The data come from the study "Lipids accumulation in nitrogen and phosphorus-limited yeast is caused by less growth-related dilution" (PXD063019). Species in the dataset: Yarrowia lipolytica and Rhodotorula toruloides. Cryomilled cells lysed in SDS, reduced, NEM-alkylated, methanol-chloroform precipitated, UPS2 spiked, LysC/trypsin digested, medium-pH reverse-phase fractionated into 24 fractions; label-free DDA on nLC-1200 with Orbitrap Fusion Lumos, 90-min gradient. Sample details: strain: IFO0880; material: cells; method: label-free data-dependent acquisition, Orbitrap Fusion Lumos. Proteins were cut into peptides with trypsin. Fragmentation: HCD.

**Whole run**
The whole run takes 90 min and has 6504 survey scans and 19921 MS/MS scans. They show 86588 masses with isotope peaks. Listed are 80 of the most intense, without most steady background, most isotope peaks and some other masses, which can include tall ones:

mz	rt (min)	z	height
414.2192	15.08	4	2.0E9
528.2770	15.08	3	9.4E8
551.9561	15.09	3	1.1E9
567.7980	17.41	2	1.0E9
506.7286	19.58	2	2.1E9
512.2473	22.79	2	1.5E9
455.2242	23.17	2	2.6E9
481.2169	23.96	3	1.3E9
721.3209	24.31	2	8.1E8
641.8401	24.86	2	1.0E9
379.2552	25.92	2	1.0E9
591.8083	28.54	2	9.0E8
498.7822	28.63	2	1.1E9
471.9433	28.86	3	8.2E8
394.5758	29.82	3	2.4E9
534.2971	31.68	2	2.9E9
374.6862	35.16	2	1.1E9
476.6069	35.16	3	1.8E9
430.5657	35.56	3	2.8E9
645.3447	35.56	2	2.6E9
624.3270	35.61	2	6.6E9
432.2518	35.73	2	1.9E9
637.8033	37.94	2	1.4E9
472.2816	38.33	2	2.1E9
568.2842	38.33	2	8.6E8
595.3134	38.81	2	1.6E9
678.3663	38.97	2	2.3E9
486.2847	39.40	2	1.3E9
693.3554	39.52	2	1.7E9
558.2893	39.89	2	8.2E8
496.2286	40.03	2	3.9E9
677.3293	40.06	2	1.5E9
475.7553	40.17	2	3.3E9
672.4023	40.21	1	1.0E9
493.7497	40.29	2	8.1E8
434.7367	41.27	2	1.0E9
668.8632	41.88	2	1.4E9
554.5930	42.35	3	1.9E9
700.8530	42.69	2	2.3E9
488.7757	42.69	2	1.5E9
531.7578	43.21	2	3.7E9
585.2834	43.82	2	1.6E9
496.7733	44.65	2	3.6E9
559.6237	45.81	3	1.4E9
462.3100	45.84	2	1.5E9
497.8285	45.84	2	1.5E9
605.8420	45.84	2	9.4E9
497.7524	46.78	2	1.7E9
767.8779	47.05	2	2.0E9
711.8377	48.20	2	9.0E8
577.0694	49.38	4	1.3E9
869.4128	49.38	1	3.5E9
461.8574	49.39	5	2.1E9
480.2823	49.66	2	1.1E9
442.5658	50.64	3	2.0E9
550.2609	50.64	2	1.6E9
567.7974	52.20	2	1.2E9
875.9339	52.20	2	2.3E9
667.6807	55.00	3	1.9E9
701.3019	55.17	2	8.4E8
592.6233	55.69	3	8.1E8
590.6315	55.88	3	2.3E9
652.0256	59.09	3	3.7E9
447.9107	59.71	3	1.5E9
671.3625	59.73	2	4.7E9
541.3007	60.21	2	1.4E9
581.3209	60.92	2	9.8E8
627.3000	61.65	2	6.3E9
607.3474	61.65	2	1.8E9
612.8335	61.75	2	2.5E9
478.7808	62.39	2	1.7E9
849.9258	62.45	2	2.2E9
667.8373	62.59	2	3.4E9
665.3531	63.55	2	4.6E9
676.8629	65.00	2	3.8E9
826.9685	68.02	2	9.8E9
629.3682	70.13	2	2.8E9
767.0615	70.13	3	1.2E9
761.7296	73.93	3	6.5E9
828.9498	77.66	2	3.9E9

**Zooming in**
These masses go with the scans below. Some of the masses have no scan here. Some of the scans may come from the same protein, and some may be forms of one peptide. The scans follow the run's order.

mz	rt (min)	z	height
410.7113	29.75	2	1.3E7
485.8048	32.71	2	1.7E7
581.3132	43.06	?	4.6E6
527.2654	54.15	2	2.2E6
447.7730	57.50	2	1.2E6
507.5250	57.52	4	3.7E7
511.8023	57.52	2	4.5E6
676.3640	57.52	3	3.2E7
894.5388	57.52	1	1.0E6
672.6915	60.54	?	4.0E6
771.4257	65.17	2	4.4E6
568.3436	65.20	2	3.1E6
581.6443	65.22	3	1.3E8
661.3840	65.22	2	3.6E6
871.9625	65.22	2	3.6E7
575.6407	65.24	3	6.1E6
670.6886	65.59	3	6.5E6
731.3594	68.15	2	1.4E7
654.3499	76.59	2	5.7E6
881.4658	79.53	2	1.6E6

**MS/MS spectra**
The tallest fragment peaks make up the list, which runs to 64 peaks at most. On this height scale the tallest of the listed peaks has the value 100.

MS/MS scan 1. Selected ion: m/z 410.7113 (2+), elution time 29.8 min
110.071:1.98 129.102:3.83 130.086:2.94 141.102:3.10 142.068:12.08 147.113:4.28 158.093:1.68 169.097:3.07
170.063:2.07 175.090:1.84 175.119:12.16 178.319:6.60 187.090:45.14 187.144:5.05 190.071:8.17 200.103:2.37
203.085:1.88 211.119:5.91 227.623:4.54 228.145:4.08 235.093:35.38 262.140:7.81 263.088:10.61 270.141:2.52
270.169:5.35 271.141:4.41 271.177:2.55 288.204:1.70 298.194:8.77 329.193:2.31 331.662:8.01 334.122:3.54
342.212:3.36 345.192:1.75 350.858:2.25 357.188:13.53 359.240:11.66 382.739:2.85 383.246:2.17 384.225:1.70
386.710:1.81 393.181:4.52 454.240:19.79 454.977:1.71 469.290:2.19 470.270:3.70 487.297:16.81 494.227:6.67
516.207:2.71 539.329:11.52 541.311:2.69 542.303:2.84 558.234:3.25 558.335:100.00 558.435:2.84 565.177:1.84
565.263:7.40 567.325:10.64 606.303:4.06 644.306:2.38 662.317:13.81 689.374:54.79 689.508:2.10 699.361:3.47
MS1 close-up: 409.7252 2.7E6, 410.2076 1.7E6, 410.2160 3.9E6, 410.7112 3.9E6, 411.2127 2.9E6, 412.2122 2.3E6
Assignment: MAMQALR
Confidence: 0.90
Next best: n/a
From: BY PROTMAP: gi|472586130|gb|EMS23658.1| homoisocitrate dehydrogenase [Rhodosporidium toruloides NP11] gi|647397786|emb|CDR41047.1| RHTO0S05e11166g1_1 [Rhodosporidium toruloides] (FGENESH: predicted gene_12.323, A0A0K3CNQ1)
Assigned peaks: 158.093 y1-NH3 | 175.090 a2 | 175.119 y1 | 203.085 b2 | 271.177 y2-NH3 | 288.204 y2 | 334.122 b3 | 342.212 y3-NH3 | 345.192 y6²⁺ | 359.240 y3 | 469.290 y4-H2O | 470.270 y4-NH3 | 487.297 y4 | 689.374 y6

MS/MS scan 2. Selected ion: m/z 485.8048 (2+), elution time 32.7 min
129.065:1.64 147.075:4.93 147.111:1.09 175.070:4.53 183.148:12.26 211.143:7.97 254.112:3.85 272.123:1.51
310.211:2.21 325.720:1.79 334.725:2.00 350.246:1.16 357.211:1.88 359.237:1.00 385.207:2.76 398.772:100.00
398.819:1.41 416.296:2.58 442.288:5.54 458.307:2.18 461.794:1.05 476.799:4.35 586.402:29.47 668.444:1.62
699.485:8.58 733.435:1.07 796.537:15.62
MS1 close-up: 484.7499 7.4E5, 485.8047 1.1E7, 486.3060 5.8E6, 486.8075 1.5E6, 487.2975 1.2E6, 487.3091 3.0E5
Assignment: SSPIVALRK
Confidence: 0.99
Next best: n/a
From: BY PROTMAP: gi|472586130|gb|EMS23658.1| homoisocitrate dehydrogenase [Rhodosporidium toruloides NP11] gi|647397786|emb|CDR41047.1| RHTO0S05e11166g1_1 [Rhodosporidium toruloides] (FGENESH: predicted gene_12.323, A0A0K3CNQ1)
Assigned peaks: 147.075 a2 | 147.111 y1 | 175.070 b2 | 183.148 int(PI-CO) | 211.143 int(PI) | 254.112 b3-H2O | 272.123 b3 | 310.211 int(PIV) | 350.246 y6²⁺ | 357.211 a4 | 385.207 b4 | 398.772 y7²⁺ | 416.296 y3 | 442.288 y8²⁺ | 476.799 precursor-H2O²⁺ | 586.402 y5 | 699.485 y6 | 796.537 y7

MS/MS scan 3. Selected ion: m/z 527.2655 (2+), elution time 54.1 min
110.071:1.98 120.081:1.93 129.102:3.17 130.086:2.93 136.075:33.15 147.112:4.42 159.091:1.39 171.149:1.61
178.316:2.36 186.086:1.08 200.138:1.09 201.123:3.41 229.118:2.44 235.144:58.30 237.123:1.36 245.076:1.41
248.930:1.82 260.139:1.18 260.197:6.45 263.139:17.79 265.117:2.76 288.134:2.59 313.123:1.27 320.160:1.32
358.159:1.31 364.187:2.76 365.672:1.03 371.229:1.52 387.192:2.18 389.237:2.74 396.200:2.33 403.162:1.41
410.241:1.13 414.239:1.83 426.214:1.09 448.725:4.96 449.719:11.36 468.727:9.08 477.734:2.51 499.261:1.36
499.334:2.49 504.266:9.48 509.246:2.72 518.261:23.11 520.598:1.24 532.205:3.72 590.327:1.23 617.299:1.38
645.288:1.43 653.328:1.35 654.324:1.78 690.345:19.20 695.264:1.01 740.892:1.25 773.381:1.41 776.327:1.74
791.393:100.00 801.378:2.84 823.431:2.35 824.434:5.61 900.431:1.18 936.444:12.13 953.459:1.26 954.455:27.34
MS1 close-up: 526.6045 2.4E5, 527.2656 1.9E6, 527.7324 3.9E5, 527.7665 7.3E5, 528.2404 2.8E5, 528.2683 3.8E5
Assignment: VYTWDELK
Confidence: 0.99
Next best: n/a
From: RHTO0S02e04566g1_1 (FGENESH: predicted gene_8.355, A0A061AGE6)
Assigned peaks: 129.102 y1-H2O | 130.086 y1-NH3 | 136.075 imm. Y | 147.112 y1 | 159.091 imm. W | 235.144 a2 | 237.123 int(YT-CO) | 245.076 int(DE) | 260.139 int(TW-CO) | 260.197 y2 | 263.139 b2 | 265.117 int(YT) | 288.134 int(TW) | 358.159 int(DEL) | 364.187 b3 | 371.229 y3-H2O | 387.192 y6-H2O²⁺ | 389.237 y3 | 396.200 y6²⁺ | 403.162 int(TWD) | 468.727 y7-H2O²⁺ | 477.734 y7²⁺ | 504.266 y4 | 518.261 precursor-H2O²⁺ | 532.205 int(TWDE) | 690.345 y5 | 773.381 y6-H2O | 776.327 b6-H2O | 791.393 y6 | 936.444 y7-H2O | 954.455 y7

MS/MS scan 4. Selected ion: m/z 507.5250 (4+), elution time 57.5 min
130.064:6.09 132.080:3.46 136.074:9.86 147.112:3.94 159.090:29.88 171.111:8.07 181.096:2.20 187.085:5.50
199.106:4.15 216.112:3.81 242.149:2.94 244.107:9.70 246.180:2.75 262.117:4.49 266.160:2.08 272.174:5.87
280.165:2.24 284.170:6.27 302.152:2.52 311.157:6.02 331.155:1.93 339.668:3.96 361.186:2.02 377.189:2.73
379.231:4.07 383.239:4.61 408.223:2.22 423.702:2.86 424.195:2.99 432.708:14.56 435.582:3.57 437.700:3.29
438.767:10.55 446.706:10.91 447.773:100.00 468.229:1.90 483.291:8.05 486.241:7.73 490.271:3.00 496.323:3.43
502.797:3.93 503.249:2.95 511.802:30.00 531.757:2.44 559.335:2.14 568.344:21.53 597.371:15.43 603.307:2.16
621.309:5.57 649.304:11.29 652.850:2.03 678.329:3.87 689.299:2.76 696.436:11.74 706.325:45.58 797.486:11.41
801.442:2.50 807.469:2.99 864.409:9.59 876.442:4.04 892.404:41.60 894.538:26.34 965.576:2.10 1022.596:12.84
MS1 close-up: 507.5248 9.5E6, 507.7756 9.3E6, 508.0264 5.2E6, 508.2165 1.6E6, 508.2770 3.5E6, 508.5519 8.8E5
Assignment: QRGGSYGWIGAPTVTIVHK
Confidence: 0.99
Next best: n/a
From: BY PROTMAP: gi|472586130|gb|EMS23658.1| homoisocitrate dehydrogenase [Rhodosporidium toruloides NP11] gi|647397786|emb|CDR41047.1| RHTO0S05e11166g1_1 [Rhodosporidium toruloides] (FGENESH: predicted gene_12.323, A0A0K3CNQ1)
Assigned peaks: 136.074 imm. Y | 147.112 y1 | 159.090 imm. W | 171.111 int(IG) | 181.096 int(PT-H2O) | 199.106 int(PT) | 216.112 int(GW-CO) | 242.149 int(IGA) | 244.107 int(GW) | 266.160 y2-H2O | 284.170 y2 | 379.231 y11³⁺ | 383.239 y3 | 437.700 b8-H2O²⁺ | 438.767 y8-H2O²⁺ | 446.706 b8²⁺ | 447.773 y8²⁺ | 468.229 b5-H2O | 483.291 y9²⁺ | 486.241 b5 | 496.323 y4 | 502.797 y10-H2O²⁺ | 503.249 b9²⁺ | 511.802 y10²⁺ | 531.757 b10²⁺ | 559.335 y11-H2O²⁺ | 568.344 y11²⁺ | 597.371 y5 | 621.309 a6 | 649.304 b6 | 678.329 a7 | 689.299 b7-NH3 | 696.436 y6 | 706.325 b7 | 797.486 y7 | 864.409 a8 | 892.404 b8 | 894.538 y8 | 965.576 y9 | 1022.596 y10

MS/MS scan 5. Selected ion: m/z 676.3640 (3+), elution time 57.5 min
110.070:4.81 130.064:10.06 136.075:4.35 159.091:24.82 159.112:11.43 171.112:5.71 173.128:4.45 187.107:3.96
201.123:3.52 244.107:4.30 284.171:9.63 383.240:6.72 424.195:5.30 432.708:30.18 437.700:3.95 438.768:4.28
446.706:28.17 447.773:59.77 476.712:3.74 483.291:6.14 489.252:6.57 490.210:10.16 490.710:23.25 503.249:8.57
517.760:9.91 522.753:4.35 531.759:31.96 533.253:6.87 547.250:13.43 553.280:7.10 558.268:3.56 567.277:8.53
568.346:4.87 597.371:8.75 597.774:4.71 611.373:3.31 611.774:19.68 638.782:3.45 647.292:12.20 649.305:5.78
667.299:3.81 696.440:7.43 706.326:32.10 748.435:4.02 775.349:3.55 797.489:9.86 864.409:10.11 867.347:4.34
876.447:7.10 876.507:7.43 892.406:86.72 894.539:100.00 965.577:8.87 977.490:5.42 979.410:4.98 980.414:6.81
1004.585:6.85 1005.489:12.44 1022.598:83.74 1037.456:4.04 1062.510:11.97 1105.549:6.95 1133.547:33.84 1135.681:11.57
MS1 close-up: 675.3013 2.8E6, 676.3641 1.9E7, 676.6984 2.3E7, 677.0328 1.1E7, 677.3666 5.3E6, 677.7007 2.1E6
The same neutral mass as scan 4, in a different charge state and at about the same time. The peaks in common include that scan's y6, y7, y8, y8²⁺, y9, y9²⁺, y10 and y11²⁺.
Assignment: QRGGSYGWIGAPTVTIVHK
Confidence: 0.98
Next best: n/a
From: BY PROTMAP: gi|472586130|gb|EMS23658.1| homoisocitrate dehydrogenase [Rhodosporidium toruloides NP11] gi|647397786|emb|CDR41047.1| RHTO0S05e11166g1_1 [Rhodosporidium toruloides] (FGENESH: predicted gene_12.323, A0A0K3CNQ1)
Assigned peaks: 110.070 imm. H | 136.075 imm. Y | 159.091 imm. W | 171.112 int(IG) | 173.128 int(TV-CO) | 201.123 int(TV) | 244.107 int(GW) | 284.171 y2 | 383.240 y3 | 437.700 b8-H2O²⁺ | 438.768 y8-H2O²⁺ | 446.706 b8²⁺ | 447.773 y8²⁺ | 483.291 y9²⁺ | 503.249 b9²⁺ | 522.753 b10-H2O²⁺ | 531.759 b10²⁺ | 558.268 b11-H2O²⁺ | 567.277 b11²⁺ | 568.346 y11²⁺ | 597.371 y5 | 611.373 int(PTVTIV) | 649.305 b6 | 696.440 y6 | 706.326 b7 | 797.489 y7 | 864.409 a8 | 892.406 b8 | 894.539 y8 | 965.577 y9 | 977.490 a9 | 1004.585 y10-H2O | 1005.489 b9 | 1022.598 y10 | 1062.510 b10 | 1105.549 a11 | 1133.547 b11 | 1135.681 y11

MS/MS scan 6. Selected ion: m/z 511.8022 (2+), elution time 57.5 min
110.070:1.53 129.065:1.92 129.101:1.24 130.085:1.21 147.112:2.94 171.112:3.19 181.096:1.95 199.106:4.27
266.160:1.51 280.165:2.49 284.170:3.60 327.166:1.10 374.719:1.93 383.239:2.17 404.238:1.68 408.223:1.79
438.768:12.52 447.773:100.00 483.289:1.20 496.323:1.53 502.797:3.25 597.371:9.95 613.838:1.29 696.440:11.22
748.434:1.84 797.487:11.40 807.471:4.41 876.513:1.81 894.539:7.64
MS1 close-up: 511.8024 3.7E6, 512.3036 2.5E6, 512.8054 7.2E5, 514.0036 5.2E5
Relative to scan 5, this peptide measures about 1004.48 Da lighter. The two peak together, so the shorter may have broken off the longer in the ion source. The peaks in common include scan 5's y2, y3, y5, y6, y7, y8, y8²⁺ and y9²⁺. Moved by the same mass: scan 5's b11 to 129.065 (b2 here).
Assignment: GAPTVTIVHK
Confidence: 0.99
Next best: n/a
From: BY PROTMAP: gi|472586130|gb|EMS23658.1| homoisocitrate dehydrogenase [Rhodosporidium toruloides NP11] gi|647397786|emb|CDR41047.1| RHTO0S05e11166g1_1 [Rhodosporidium toruloides] (FGENESH: predicted gene_12.323, A0A0K3CNQ1)
Assigned peaks: 110.070 imm. H | 129.065 b2 | 129.101 y1-H2O | 130.085 y1-NH3 | 147.112 y1 | 171.112 int(PT-CO) | 181.096 int(PT-H2O) | 199.106 int(PT) | 266.160 y2-H2O | 284.170 y2 | 327.166 b4 | 383.239 y3 | 408.223 b5-H2O | 438.768 y8-H2O²⁺ | 447.773 y8²⁺ | 483.289 y9²⁺ | 496.323 y4 | 502.797 precursor-H2O²⁺ | 597.371 y5 | 696.440 y6 | 797.487 y7 | 894.539 y8

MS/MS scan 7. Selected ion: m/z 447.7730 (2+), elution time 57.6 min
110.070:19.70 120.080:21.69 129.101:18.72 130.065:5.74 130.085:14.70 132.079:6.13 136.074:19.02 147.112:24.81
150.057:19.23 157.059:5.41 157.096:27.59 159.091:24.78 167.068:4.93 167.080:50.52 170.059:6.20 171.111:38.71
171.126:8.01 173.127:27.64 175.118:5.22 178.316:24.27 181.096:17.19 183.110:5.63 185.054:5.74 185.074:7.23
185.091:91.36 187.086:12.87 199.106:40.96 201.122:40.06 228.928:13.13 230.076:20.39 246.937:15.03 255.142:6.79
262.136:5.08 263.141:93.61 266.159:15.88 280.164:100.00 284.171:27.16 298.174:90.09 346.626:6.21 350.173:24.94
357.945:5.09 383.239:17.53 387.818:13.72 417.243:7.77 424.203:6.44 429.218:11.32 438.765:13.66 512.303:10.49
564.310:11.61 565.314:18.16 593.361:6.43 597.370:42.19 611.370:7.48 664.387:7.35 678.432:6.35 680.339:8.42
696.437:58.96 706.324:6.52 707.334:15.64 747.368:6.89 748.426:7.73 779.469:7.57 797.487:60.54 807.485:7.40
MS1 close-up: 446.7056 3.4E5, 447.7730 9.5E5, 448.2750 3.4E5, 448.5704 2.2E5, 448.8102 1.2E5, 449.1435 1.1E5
Compared with scan 6, the neutral mass is about 128.06 Da lighter. The two peak together, so the shorter may have broken off the longer in the ion source. Recurring here: scan 6's y1, y2, y3, y5, y6 and y7. Shifted by that mass: scan 6's b4 to 199.106 (b2 here).
Assignment: PTVTIVHK
Confidence: 0.99
Next best: n/a
From: BY PROTMAP: gi|472586130|gb|EMS23658.1| homoisocitrate dehydrogenase [Rhodosporidium toruloides NP11] gi|647397786|emb|CDR41047.1| RHTO0S05e11166g1_1 [Rhodosporidium toruloides] (FGENESH: predicted gene_12.323, A0A0K3CNQ1)
Assigned peaks: 110.070 imm. H | 129.101 y1-H2O | 130.085 y1-NH3 | 147.112 y1 | 171.111 a2 | 173.127 int(TV-CO) | 181.096 b2-H2O | 183.110 int(TV-H2O) | 199.106 b2 | 201.122 int(TV) | 266.159 y2-H2O | 280.164 b3-H2O | 284.171 y2 | 298.174 b3 | 383.239 y3 | 438.765 precursor-H2O²⁺ | 512.303 b5 | 593.361 b6-H2O | 597.370 y5 | 611.370 b6 | 678.432 y6-H2O | 696.437 y6 | 748.426 b7 | 779.469 y7-H2O | 797.487 y7

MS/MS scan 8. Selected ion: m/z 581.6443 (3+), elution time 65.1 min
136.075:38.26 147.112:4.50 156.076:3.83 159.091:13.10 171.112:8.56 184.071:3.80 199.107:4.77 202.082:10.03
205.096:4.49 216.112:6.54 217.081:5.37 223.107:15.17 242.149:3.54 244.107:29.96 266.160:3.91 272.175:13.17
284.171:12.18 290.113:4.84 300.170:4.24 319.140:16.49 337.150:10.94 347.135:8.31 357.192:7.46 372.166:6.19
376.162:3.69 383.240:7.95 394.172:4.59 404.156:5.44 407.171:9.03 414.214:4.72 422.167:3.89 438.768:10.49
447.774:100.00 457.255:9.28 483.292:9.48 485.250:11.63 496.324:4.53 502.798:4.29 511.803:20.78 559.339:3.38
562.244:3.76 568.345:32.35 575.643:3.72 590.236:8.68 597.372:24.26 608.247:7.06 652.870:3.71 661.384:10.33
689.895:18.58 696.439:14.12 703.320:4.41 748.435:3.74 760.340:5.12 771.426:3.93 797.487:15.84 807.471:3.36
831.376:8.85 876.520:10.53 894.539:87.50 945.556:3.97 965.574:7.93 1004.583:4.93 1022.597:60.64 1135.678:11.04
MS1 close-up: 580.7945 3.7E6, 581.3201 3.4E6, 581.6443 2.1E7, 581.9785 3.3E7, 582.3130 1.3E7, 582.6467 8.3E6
Compared with scan 5, the neutral mass is about 284.16 Da lighter. Shared peaks include scan 5's y7, y8, y8²⁺, y9, y9²⁺, y10, y11 and y11²⁺. Shifted by that mass: scan 5's b7 to 422.167 (b5 here), b8 to 608.247 (b6 here).
Assignment: GGSYGWIGAPTVTIVHK
Confidence: 0.99
Next best: n/a
From: BY PROTMAP: gi|472586130|gb|EMS23658.1| homoisocitrate dehydrogenase [Rhodosporidium toruloides NP11] gi|647397786|emb|CDR41047.1| RHTO0S05e11166g1_1 [Rhodosporidium toruloides] (FGENESH: predicted gene_12.323, A0A0K3CNQ1)
Assigned peaks: 136.075 imm. Y | 147.112 y1 | 159.091 imm. W | 171.112 int(IG) | 184.071 b3-H2O | 199.107 int(PT) | 202.082 b3 | 216.112 int(GW-CO) | 242.149 int(IGA) | 244.107 int(GW) | 266.160 y2-H2O | 272.175 int(WI-CO) | 284.171 y2 | 300.170 int(WI) | 347.135 b4-H2O | 357.192 int(GWI) | 383.240 y3 | 394.172 a5 | 404.156 b5-H2O | 407.171 int(YGW) | 414.214 int(GWIG) | 422.167 b5 | 438.768 y8-H2O²⁺ | 447.774 y8²⁺ | 483.292 y9²⁺ | 496.324 y4 | 502.798 y10-H2O²⁺ | 511.803 y10²⁺ | 559.339 y11-H2O²⁺ | 568.345 y11²⁺ | 575.643 precursor-H2O³⁺ | 590.236 b6-H2O | 597.372 y5 | 608.247 b6 | 652.870 y12-NH3²⁺ | 661.384 y12²⁺ | 689.895 y13²⁺ | 696.439 y6 | 703.320 b7-H2O | 760.340 b8-H2O | 771.426 y14²⁺ | 797.487 y7 | 831.376 b9-H2O | 894.539 y8 | 965.574 y9 | 1004.583 y10-H2O | 1022.597 y10 | 1135.678 y11

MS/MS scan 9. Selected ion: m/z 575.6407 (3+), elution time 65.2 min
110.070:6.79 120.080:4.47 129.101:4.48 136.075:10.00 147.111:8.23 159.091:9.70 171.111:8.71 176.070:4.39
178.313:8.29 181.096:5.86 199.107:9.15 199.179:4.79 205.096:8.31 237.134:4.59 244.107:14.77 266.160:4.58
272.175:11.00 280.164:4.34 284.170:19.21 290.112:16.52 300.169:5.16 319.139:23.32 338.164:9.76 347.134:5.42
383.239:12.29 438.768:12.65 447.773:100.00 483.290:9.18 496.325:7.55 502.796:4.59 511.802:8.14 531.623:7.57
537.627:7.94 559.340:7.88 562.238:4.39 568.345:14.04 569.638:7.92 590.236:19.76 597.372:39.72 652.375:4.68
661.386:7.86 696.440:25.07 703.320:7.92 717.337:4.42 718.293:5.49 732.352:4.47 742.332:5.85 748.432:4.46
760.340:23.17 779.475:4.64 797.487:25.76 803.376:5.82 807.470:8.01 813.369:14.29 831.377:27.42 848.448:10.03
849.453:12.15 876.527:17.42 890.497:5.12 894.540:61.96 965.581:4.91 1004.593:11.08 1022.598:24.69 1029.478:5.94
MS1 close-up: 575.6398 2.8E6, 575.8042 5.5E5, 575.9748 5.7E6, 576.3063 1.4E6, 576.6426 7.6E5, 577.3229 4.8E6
Compared with scan 8, this peptide measures about 18.01 Da lighter. The peaks in common include that scan's y8, y8²⁺, y9, y9²⁺, y10, y10²⁺, y11²⁺ and y12²⁺. Moved by the same mass: that scan's b6 to 590.236.
Assignment: GGS(-18.01)YGWIGAPTVTIVHK
Confidence: 0.80
Next best: n/a
From: BY PROTMAP: gi|472586130|gb|EMS23658.1| homoisocitrate dehydrogenase [Rhodosporidium toruloides NP11] gi|647397786|emb|CDR41047.1| RHTO0S05e11166g1_1 [Rhodosporidium toruloides] (FGENESH: predicted gene_12.323, A0A0K3CNQ1), if the peptide is right
Assigned peaks: 110.070 imm. H | 129.101 y1-H2O | 136.075 imm. Y | 147.111 y1 | 159.091 imm. W | 171.111 int(IG) | 181.096 int(PT-H2O) | 199.107 int(PT) | 237.134 int(VH) | 244.107 int(GW) | 266.160 y2-H2O | 272.175 int(WI-CO) | 284.170 y2 | 290.112 int(GS(-18.01)Y) | 300.169 int(WI) | 319.139 a4 | 347.134 b4 | 383.239 y3 | 438.768 y8-H2O²⁺ | 447.773 y8²⁺ | 483.290 y9²⁺ | 496.325 y4 | 502.796 y10-H2O²⁺ | 511.802 y10²⁺ | 537.627 y15³⁺ | 559.340 y11-H2O²⁺ | 562.238 a6 | 568.345 y11²⁺ | 569.638 precursor-H2O³⁺ | 590.236 b6 | 597.372 y5 | 652.375 y12-H2O²⁺ | 661.386 y12²⁺ | 696.440 y6 | 703.320 b7 | 742.332 b8-H2O | 760.340 b8 | 779.475 y7-H2O | 797.487 y7 | 813.369 b9-H2O | 831.377 b9 | 876.527 y8-H2O | 894.540 y8 | 965.581 y9 | 1004.593 y10-H2O | 1022.598 y10 | 1029.478 b11

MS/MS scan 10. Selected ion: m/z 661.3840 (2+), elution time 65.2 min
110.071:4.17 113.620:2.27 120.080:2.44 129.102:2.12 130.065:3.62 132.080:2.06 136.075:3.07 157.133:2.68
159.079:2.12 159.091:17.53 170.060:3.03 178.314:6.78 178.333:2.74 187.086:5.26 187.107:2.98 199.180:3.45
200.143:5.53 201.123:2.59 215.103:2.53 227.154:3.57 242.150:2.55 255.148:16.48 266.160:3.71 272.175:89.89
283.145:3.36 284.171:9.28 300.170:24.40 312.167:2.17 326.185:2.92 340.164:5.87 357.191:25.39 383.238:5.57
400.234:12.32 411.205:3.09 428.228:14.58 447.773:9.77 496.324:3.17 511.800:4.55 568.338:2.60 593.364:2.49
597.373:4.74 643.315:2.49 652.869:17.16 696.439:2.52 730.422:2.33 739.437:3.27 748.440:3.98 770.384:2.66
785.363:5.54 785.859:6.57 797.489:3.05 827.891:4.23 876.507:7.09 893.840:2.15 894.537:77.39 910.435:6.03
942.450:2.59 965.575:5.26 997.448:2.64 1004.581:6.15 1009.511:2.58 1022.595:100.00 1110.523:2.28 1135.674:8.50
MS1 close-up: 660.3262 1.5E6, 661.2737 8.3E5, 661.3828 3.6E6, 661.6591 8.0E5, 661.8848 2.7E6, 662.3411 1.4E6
Against scan 6, this peptide measures about 299.16 Da heavier. Recurring here: that scan's y2, y3, y4, y5, y6, y7, y8 and y8²⁺. Moved by the same mass: scan 6's b2 to 428.228 (b4 here).
Assignment: WIGAPTVTIVHK
Confidence: 0.99
Next best: n/a
From: BY PROTMAP: gi|472586130|gb|EMS23658.1| homoisocitrate dehydrogenase [Rhodosporidium toruloides NP11] gi|647397786|emb|CDR41047.1| RHTO0S05e11166g1_1 [Rhodosporidium toruloides] (FGENESH: predicted gene_12.323, A0A0K3CNQ1)
Assigned peaks: 110.071 imm. H | 129.102 y1-H2O | 159.091 imm. W | 201.123 int(TV) | 242.150 int(IGA) | 266.160 y2-H2O | 272.175 a2 | 284.171 y2 | 300.170 b2 | 357.191 b3 | 383.238 y3 | 400.234 a4 | 428.228 b4 | 447.773 y8²⁺ | 496.324 y4 | 511.800 y10²⁺ | 568.338 y11²⁺ | 597.373 y5 | 652.869 precursor-NH3²⁺ | 696.439 y6 | 797.489 y7 | 894.537 y8 | 965.575 y9 | 1004.581 y10-H2O | 1022.595 y10 | 1135.674 y11

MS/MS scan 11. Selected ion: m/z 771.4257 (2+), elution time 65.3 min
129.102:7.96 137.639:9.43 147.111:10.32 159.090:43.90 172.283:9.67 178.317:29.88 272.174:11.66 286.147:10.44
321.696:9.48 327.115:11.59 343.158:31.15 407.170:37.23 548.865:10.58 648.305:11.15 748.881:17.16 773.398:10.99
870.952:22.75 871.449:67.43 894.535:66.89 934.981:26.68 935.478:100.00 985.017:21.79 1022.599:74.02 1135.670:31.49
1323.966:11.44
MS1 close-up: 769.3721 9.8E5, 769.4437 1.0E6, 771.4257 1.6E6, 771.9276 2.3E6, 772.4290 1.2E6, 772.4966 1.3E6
Against scan 8, this peptide measures about 201.07 Da lighter. The peaks in common include that scan's y1, y8, y10 and y11. Shifted by that mass: scan 8's b6 to 407.170 (b3 here).
Assignment: YGWIGAPTVTIVHK
Confidence: 0.90
Next best: n/a
From: BY PROTMAP: gi|472586130|gb|EMS23658.1| homoisocitrate dehydrogenase [Rhodosporidium toruloides NP11] gi|647397786|emb|CDR41047.1| RHTO0S05e11166g1_1 [Rhodosporidium toruloides] (FGENESH: predicted gene_12.323, A0A0K3CNQ1)
Assigned peaks: 129.102 y1-H2O | 147.111 y1 | 159.090 imm. W | 407.170 b3 | 648.305 b6 | 894.535 y8 | 1022.599 y10 | 1135.670 y11

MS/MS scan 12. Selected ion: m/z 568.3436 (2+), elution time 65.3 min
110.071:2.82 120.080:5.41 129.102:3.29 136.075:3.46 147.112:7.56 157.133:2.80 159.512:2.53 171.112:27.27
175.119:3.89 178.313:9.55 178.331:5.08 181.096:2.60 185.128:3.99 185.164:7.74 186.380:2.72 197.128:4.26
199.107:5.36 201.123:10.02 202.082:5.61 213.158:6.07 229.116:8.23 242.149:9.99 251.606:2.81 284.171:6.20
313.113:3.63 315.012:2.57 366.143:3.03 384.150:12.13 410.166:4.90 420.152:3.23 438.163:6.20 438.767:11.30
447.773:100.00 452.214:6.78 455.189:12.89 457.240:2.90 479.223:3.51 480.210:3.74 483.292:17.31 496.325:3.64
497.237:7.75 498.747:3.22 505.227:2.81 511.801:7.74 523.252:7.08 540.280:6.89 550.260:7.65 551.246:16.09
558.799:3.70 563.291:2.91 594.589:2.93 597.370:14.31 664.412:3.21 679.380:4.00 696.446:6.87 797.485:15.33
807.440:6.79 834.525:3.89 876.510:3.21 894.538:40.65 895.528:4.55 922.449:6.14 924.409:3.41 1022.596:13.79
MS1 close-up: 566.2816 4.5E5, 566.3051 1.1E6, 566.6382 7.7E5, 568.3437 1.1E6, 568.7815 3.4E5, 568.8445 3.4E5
Against scan 6, this peptide measures about 113.08 Da heavier. The peaks in common include scan 6's y1, y2, y4, y5, y7, y8, y8²⁺ and y9²⁺. Moved by the same mass: that scan's b2 to 242.149 (b3 here).
Assignment: IGAPTVTIVHK
Confidence: 0.99
Next best: n/a
From: BY PROTMAP: gi|472586130|gb|EMS23658.1| homoisocitrate dehydrogenase [Rhodosporidium toruloides NP11] gi|647397786|emb|CDR41047.1| RHTO0S05e11166g1_1 [Rhodosporidium toruloides] (FGENESH: predicted gene_12.323, A0A0K3CNQ1)
Assigned peaks: 110.071 imm. H | 129.102 y1-H2O | 147.112 y1 | 171.112 b2 | 181.096 int(PT-H2O) | 185.164 int(IV-CO) | 199.107 int(PT) | 201.123 int(TV) | 213.158 int(IV) | 242.149 b3 | 284.171 y2 | 438.767 y8-H2O²⁺ | 447.773 y8²⁺ | 483.292 y9²⁺ | 496.325 y4 | 511.801 y10²⁺ | 597.370 y5 | 797.485 y7 | 894.538 y8 | 1022.596 y10

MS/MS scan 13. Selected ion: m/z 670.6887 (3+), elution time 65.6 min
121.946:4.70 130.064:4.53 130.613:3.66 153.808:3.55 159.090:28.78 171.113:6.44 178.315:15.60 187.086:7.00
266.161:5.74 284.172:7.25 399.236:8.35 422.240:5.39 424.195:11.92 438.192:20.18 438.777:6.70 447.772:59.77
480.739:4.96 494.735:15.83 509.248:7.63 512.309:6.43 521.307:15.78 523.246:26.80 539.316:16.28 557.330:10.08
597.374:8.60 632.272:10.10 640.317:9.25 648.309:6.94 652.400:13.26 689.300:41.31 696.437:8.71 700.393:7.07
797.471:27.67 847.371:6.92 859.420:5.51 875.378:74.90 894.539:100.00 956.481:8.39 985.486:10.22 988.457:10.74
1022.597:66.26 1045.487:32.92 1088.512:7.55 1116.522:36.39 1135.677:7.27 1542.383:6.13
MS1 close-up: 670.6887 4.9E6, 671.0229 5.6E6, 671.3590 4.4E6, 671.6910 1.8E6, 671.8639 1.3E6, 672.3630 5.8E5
Against scan 5, this peptide measures about 17.03 Da lighter. The peaks in common include scan 5's y2, y5, y6, y8, y8²⁺, y10 and y11. Moved by the same mass, divided by the ion's charge: scan 5's b6 to 632.272, b7 to 689.300, b8 to 875.378, b8²⁺ to 438.192, b9 to 988.457.
Assignment: (-17.03)-QRGGSYGWIGAPTVTIVHK
Confidence: 0.99
Next best: n/a
From: BY PROTMAP: gi|472586130|gb|EMS23658.1| homoisocitrate dehydrogenase [Rhodosporidium toruloides NP11] gi|647397786|emb|CDR41047.1| RHTO0S05e11166g1_1 [Rhodosporidium toruloides] (FGENESH: predicted gene_12.323, A0A0K3CNQ1)
Assigned peaks: 159.090 imm. W | 171.113 int(IG) | 266.161 y2-H2O | 284.172 y2 | 438.192 b8²⁺ | 447.772 y8²⁺ | 494.735 b9²⁺ | 512.309 int(PTVTI) | 523.246 b10²⁺ | 597.374 y5 | 632.272 b6 | 689.300 b7 | 696.437 y6 | 875.378 b8 | 894.539 y8 | 988.457 b9 | 1022.597 y10 | 1045.487 b10 | 1116.522 b11 | 1135.677 y11

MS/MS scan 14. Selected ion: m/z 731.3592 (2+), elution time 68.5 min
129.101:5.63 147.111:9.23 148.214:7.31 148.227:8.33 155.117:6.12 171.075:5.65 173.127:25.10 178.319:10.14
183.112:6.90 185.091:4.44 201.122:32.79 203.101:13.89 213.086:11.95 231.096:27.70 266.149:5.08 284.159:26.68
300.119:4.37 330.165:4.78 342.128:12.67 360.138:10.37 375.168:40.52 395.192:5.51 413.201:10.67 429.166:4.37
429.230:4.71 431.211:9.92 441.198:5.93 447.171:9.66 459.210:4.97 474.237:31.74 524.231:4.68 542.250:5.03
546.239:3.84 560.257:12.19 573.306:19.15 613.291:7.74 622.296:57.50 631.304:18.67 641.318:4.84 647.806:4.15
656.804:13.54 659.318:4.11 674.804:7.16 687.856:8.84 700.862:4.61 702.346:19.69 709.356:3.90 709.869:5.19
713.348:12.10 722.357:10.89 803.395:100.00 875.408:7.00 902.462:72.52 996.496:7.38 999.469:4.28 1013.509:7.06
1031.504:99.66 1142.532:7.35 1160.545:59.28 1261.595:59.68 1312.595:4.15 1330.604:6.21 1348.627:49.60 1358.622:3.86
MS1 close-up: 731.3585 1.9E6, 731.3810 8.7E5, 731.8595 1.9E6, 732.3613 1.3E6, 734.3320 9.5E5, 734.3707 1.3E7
Assignment: LSTEEVTEVVC(+125.05)K
Confidence: 0.99
Next best: n/a
From: BY PROTMAP: gi|472586130|gb|EMS23658.1| homoisocitrate dehydrogenase [Rhodosporidium toruloides NP11] gi|647397786|emb|CDR41047.1| RHTO0S05e11166g1_1 [Rhodosporidium toruloides] (FGENESH: predicted gene_12.323, A0A0K3CNQ1)
Assigned peaks: 129.101 y1-H2O | 147.111 y1 | 173.127 a2 | 183.112 b2-H2O | 201.122 b2 | 203.101 int(TE-CO) | 213.086 int(TE-H2O) | 231.096 int(TE) | 284.159 b3-H2O | 330.165 int(EVT) | 342.128 int(TEE-H2O) | 360.138 int(TEE) | 375.168 y2 | 413.201 b4-H2O | 429.230 int(VTEV) | 431.211 b4 | 447.171 int(STEE) | 459.210 int(TEEV) | 474.237 y3 | 560.257 b5 | 573.306 y4 | 622.296 y10-H2O²⁺ | 631.304 y10²⁺ | 641.318 b6-H2O | 659.318 b6 | 702.346 y5 | 722.357 precursor-H2O²⁺ | 803.395 y6 | 902.462 y7 | 1031.504 y8 | 1142.532 y9-H2O | 1160.545 y9 | 1261.595 y10 | 1330.604 y11-H2O | 1348.627 y11

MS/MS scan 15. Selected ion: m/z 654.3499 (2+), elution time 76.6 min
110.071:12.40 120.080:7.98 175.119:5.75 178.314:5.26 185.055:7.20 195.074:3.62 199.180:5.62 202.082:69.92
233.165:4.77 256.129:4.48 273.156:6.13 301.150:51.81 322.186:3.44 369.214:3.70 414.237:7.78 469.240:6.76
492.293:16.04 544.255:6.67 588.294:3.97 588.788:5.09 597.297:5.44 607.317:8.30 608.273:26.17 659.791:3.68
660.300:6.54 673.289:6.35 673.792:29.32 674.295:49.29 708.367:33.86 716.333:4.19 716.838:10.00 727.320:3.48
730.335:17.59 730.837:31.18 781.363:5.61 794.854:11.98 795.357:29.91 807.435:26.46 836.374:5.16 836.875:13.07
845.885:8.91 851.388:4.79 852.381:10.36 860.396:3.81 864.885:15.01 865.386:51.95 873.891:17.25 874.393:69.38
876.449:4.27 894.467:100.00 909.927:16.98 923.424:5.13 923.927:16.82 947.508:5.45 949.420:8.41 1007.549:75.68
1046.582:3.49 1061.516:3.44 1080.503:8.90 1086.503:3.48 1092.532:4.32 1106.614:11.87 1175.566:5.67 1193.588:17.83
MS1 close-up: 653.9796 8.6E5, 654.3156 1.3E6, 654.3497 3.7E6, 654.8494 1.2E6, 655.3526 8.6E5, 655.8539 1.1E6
Assignment: SNVLSVTDGLFR
Confidence: 0.99
Next best: n/a
From: BY PROTMAP: gi|472586130|gb|EMS23658.1| homoisocitrate dehydrogenase [Rhodosporidium toruloides NP11] gi|647397786|emb|CDR41047.1| RHTO0S05e11166g1_1 [Rhodosporidium toruloides] (FGENESH: predicted gene_12.323, A0A0K3CNQ1)
Assigned peaks: 120.080 imm. F | 175.119 y1 | 185.055 b2-NH3 | 202.082 b2 | 273.156 a3 | 301.150 b3 | 322.186 y2 | 414.237 b4 | 492.293 y4 | 607.317 y5 | 708.367 y6 | 807.435 y7 | 876.449 y8-H2O | 894.467 y8 | 1007.549 y9 | 1106.614 y10

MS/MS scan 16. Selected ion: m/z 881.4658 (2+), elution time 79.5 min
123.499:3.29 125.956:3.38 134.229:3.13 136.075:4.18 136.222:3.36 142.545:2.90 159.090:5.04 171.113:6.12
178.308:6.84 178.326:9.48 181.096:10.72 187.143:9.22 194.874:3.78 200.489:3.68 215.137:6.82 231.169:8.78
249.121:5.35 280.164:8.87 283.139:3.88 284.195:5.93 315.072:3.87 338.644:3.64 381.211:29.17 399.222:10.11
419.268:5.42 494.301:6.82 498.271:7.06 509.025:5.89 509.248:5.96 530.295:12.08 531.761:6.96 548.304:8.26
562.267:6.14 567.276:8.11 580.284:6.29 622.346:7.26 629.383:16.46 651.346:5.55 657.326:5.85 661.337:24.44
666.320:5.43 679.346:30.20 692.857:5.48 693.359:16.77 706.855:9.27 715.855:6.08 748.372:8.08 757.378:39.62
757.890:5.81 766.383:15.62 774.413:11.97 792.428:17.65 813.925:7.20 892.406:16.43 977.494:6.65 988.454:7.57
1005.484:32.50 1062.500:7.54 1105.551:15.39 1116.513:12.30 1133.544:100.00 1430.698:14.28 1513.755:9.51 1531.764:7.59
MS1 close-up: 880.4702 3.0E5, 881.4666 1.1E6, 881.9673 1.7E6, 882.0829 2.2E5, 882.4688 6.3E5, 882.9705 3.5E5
Relative to scan 5, the neutral mass is about 265.15 Da lighter. Shared peaks include that scan's b8, b9, b10, b10²⁺, b11 and b11²⁺. Shifted by that mass: that scan's y8 to 629.383 (y6 here).
Assignment: QRGGSYGWIGAPTVTIV
Confidence: 0.90
Next best: n/a
From: BY PROTMAP: gi|472586130|gb|EMS23658.1| homoisocitrate dehydrogenase [Rhodosporidium toruloides NP11] gi|647397786|emb|CDR41047.1| RHTO0S05e11166g1_1 [Rhodosporidium toruloides] (FGENESH: predicted gene_12.323, A0A0K3CNQ1)
Assigned peaks: 136.075 imm. Y | 159.090 imm. W | 171.113 int(IG) | 187.143 int(TI-CO) | 215.137 int(TI) | 231.169 y2 | 399.222 int(PTVT) | 531.761 b10²⁺ | 567.276 b11²⁺ | 629.383 y6 | 657.326 b13-H2O²⁺ | 666.320 b13²⁺ | 706.855 b14-H2O²⁺ | 715.855 b14²⁺ | 757.378 b15-H2O²⁺ | 766.383 b15²⁺ | 813.925 b16-H2O²⁺ | 892.406 b8 | 977.494 a9 | 988.454 b9-NH3 | 1005.484 b9 | 1062.500 b10 | 1105.551 a11 | 1116.513 b11-NH3 | 1133.544 b11 | 1430.698 b14 | 1513.755 b15-H2O | 1531.764 b15

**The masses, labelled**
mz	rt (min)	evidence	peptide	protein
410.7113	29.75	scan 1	MAMQALR	BY PROTMAP: gi|472586130|gb|EMS23658.1| homoisocitrate dehydrogenase [Rhodosporidium toruloides NP11] gi|647397786|emb|CDR41047.1| RHTO0S05e11166g1_1 [Rhodosporidium toruloides] (A0A0K3CNQ1)
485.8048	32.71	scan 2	SSPIVALRK	BY PROTMAP: gi|472586130|gb|EMS23658.1| homoisocitrate dehydrogenase [Rhodosporidium toruloides NP11] gi|647397786|emb|CDR41047.1| RHTO0S05e11166g1_1 [Rhodosporidium toruloides] (A0A0K3CNQ1)
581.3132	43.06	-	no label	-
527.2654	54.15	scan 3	VYTWDELK	RHTO0S02e04566g1_1 (A0A061AGE6)
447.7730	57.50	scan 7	PTVTIVHK	BY PROTMAP: gi|472586130|gb|EMS23658.1| homoisocitrate dehydrogenase [Rhodosporidium toruloides NP11] gi|647397786|emb|CDR41047.1| RHTO0S05e11166g1_1 [Rhodosporidium toruloides] (A0A0K3CNQ1)
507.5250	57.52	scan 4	QRGGSYGWIGAPTVTIVHK	BY PROTMAP: gi|472586130|gb|EMS23658.1| homoisocitrate dehydrogenase [Rhodosporidium toruloides NP11] gi|647397786|emb|CDR41047.1| RHTO0S05e11166g1_1 [Rhodosporidium toruloides] (A0A0K3CNQ1)
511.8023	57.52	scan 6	GAPTVTIVHK	BY PROTMAP: gi|472586130|gb|EMS23658.1| homoisocitrate dehydrogenase [Rhodosporidium toruloides NP11] gi|647397786|emb|CDR41047.1| RHTO0S05e11166g1_1 [Rhodosporidium toruloides] (A0A0K3CNQ1)
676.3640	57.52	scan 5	QRGGSYGWIGAPTVTIVHK	BY PROTMAP: gi|472586130|gb|EMS23658.1| homoisocitrate dehydrogenase [Rhodosporidium toruloides NP11] gi|647397786|emb|CDR41047.1| RHTO0S05e11166g1_1 [Rhodosporidium toruloides] (A0A0K3CNQ1)
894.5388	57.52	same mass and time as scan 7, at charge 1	PTVTIVHK	BY PROTMAP: gi|472586130|gb|EMS23658.1| homoisocitrate dehydrogenase [Rhodosporidium toruloides NP11] gi|647397786|emb|CDR41047.1| RHTO0S05e11166g1_1 [Rhodosporidium toruloides] (A0A0K3CNQ1)
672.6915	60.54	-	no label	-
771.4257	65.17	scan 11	YGWIGAPTVTIVHK	BY PROTMAP: gi|472586130|gb|EMS23658.1| homoisocitrate dehydrogenase [Rhodosporidium toruloides NP11] gi|647397786|emb|CDR41047.1| RHTO0S05e11166g1_1 [Rhodosporidium toruloides] (A0A0K3CNQ1)
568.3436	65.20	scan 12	IGAPTVTIVHK	BY PROTMAP: gi|472586130|gb|EMS23658.1| homoisocitrate dehydrogenase [Rhodosporidium toruloides NP11] gi|647397786|emb|CDR41047.1| RHTO0S05e11166g1_1 [Rhodosporidium toruloides] (A0A0K3CNQ1)
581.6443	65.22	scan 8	GGSYGWIGAPTVTIVHK	BY PROTMAP: gi|472586130|gb|EMS23658.1| homoisocitrate dehydrogenase [Rhodosporidium toruloides NP11] gi|647397786|emb|CDR41047.1| RHTO0S05e11166g1_1 [Rhodosporidium toruloides] (A0A0K3CNQ1)
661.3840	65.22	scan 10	WIGAPTVTIVHK	BY PROTMAP: gi|472586130|gb|EMS23658.1| homoisocitrate dehydrogenase [Rhodosporidium toruloides NP11] gi|647397786|emb|CDR41047.1| RHTO0S05e11166g1_1 [Rhodosporidium toruloides] (A0A0K3CNQ1)
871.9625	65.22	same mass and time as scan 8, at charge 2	GGSYGWIGAPTVTIVHK	BY PROTMAP: gi|472586130|gb|EMS23658.1| homoisocitrate dehydrogenase [Rhodosporidium toruloides NP11] gi|647397786|emb|CDR41047.1| RHTO0S05e11166g1_1 [Rhodosporidium toruloides] (A0A0K3CNQ1)
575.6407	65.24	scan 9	GGS(-18.01)YGWIGAPTVTIVHK (uncertain)	BY PROTMAP: gi|472586130|gb|EMS23658.1| homoisocitrate dehydrogenase [Rhodosporidium toruloides NP11] gi|647397786|emb|CDR41047.1| RHTO0S05e11166g1_1 [Rhodosporidium toruloides] (A0A0K3CNQ1), if the peptide is right
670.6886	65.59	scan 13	(-17.03)-QRGGSYGWIGAPTVTIVHK	BY PROTMAP: gi|472586130|gb|EMS23658.1| homoisocitrate dehydrogenase [Rhodosporidium toruloides NP11] gi|647397786|emb|CDR41047.1| RHTO0S05e11166g1_1 [Rhodosporidium toruloides] (A0A0K3CNQ1)
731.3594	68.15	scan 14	LSTEEVTEVVC(+125.05)K	BY PROTMAP: gi|472586130|gb|EMS23658.1| homoisocitrate dehydrogenase [Rhodosporidium toruloides NP11] gi|647397786|emb|CDR41047.1| RHTO0S05e11166g1_1 [Rhodosporidium toruloides] (A0A0K3CNQ1)
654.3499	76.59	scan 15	SNVLSVTDGLFR	BY PROTMAP: gi|472586130|gb|EMS23658.1| homoisocitrate dehydrogenase [Rhodosporidium toruloides NP11] gi|647397786|emb|CDR41047.1| RHTO0S05e11166g1_1 [Rhodosporidium toruloides] (A0A0K3CNQ1)
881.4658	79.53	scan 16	QRGGSYGWIGAPTVTIV	BY PROTMAP: gi|472586130|gb|EMS23658.1| homoisocitrate dehydrogenase [Rhodosporidium toruloides NP11] gi|647397786|emb|CDR41047.1| RHTO0S05e11166g1_1 [Rhodosporidium toruloides] (A0A0K3CNQ1)

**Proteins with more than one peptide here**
- Scans 1, 2, 4, 5, 6, 7, 8, 10, 11, 12, 13, 14, 15 and 16: 12 peptides of BY PROTMAP: gi|472586130|gb|EMS23658.1| homoisocitrate dehydrogenase [Rhodosporidium toruloides NP11] gi|647397786|emb|CDR41047.1| RHTO0S05e11166g1_1 [Rhodosporidium toruloides] (FGENESH: predicted gene_12.323, A0A0K3CNQ1). These scans cover residues 1-7, 94-102, 183-213 and 350-361 of its 363 residues. Scan 9 may belong here too.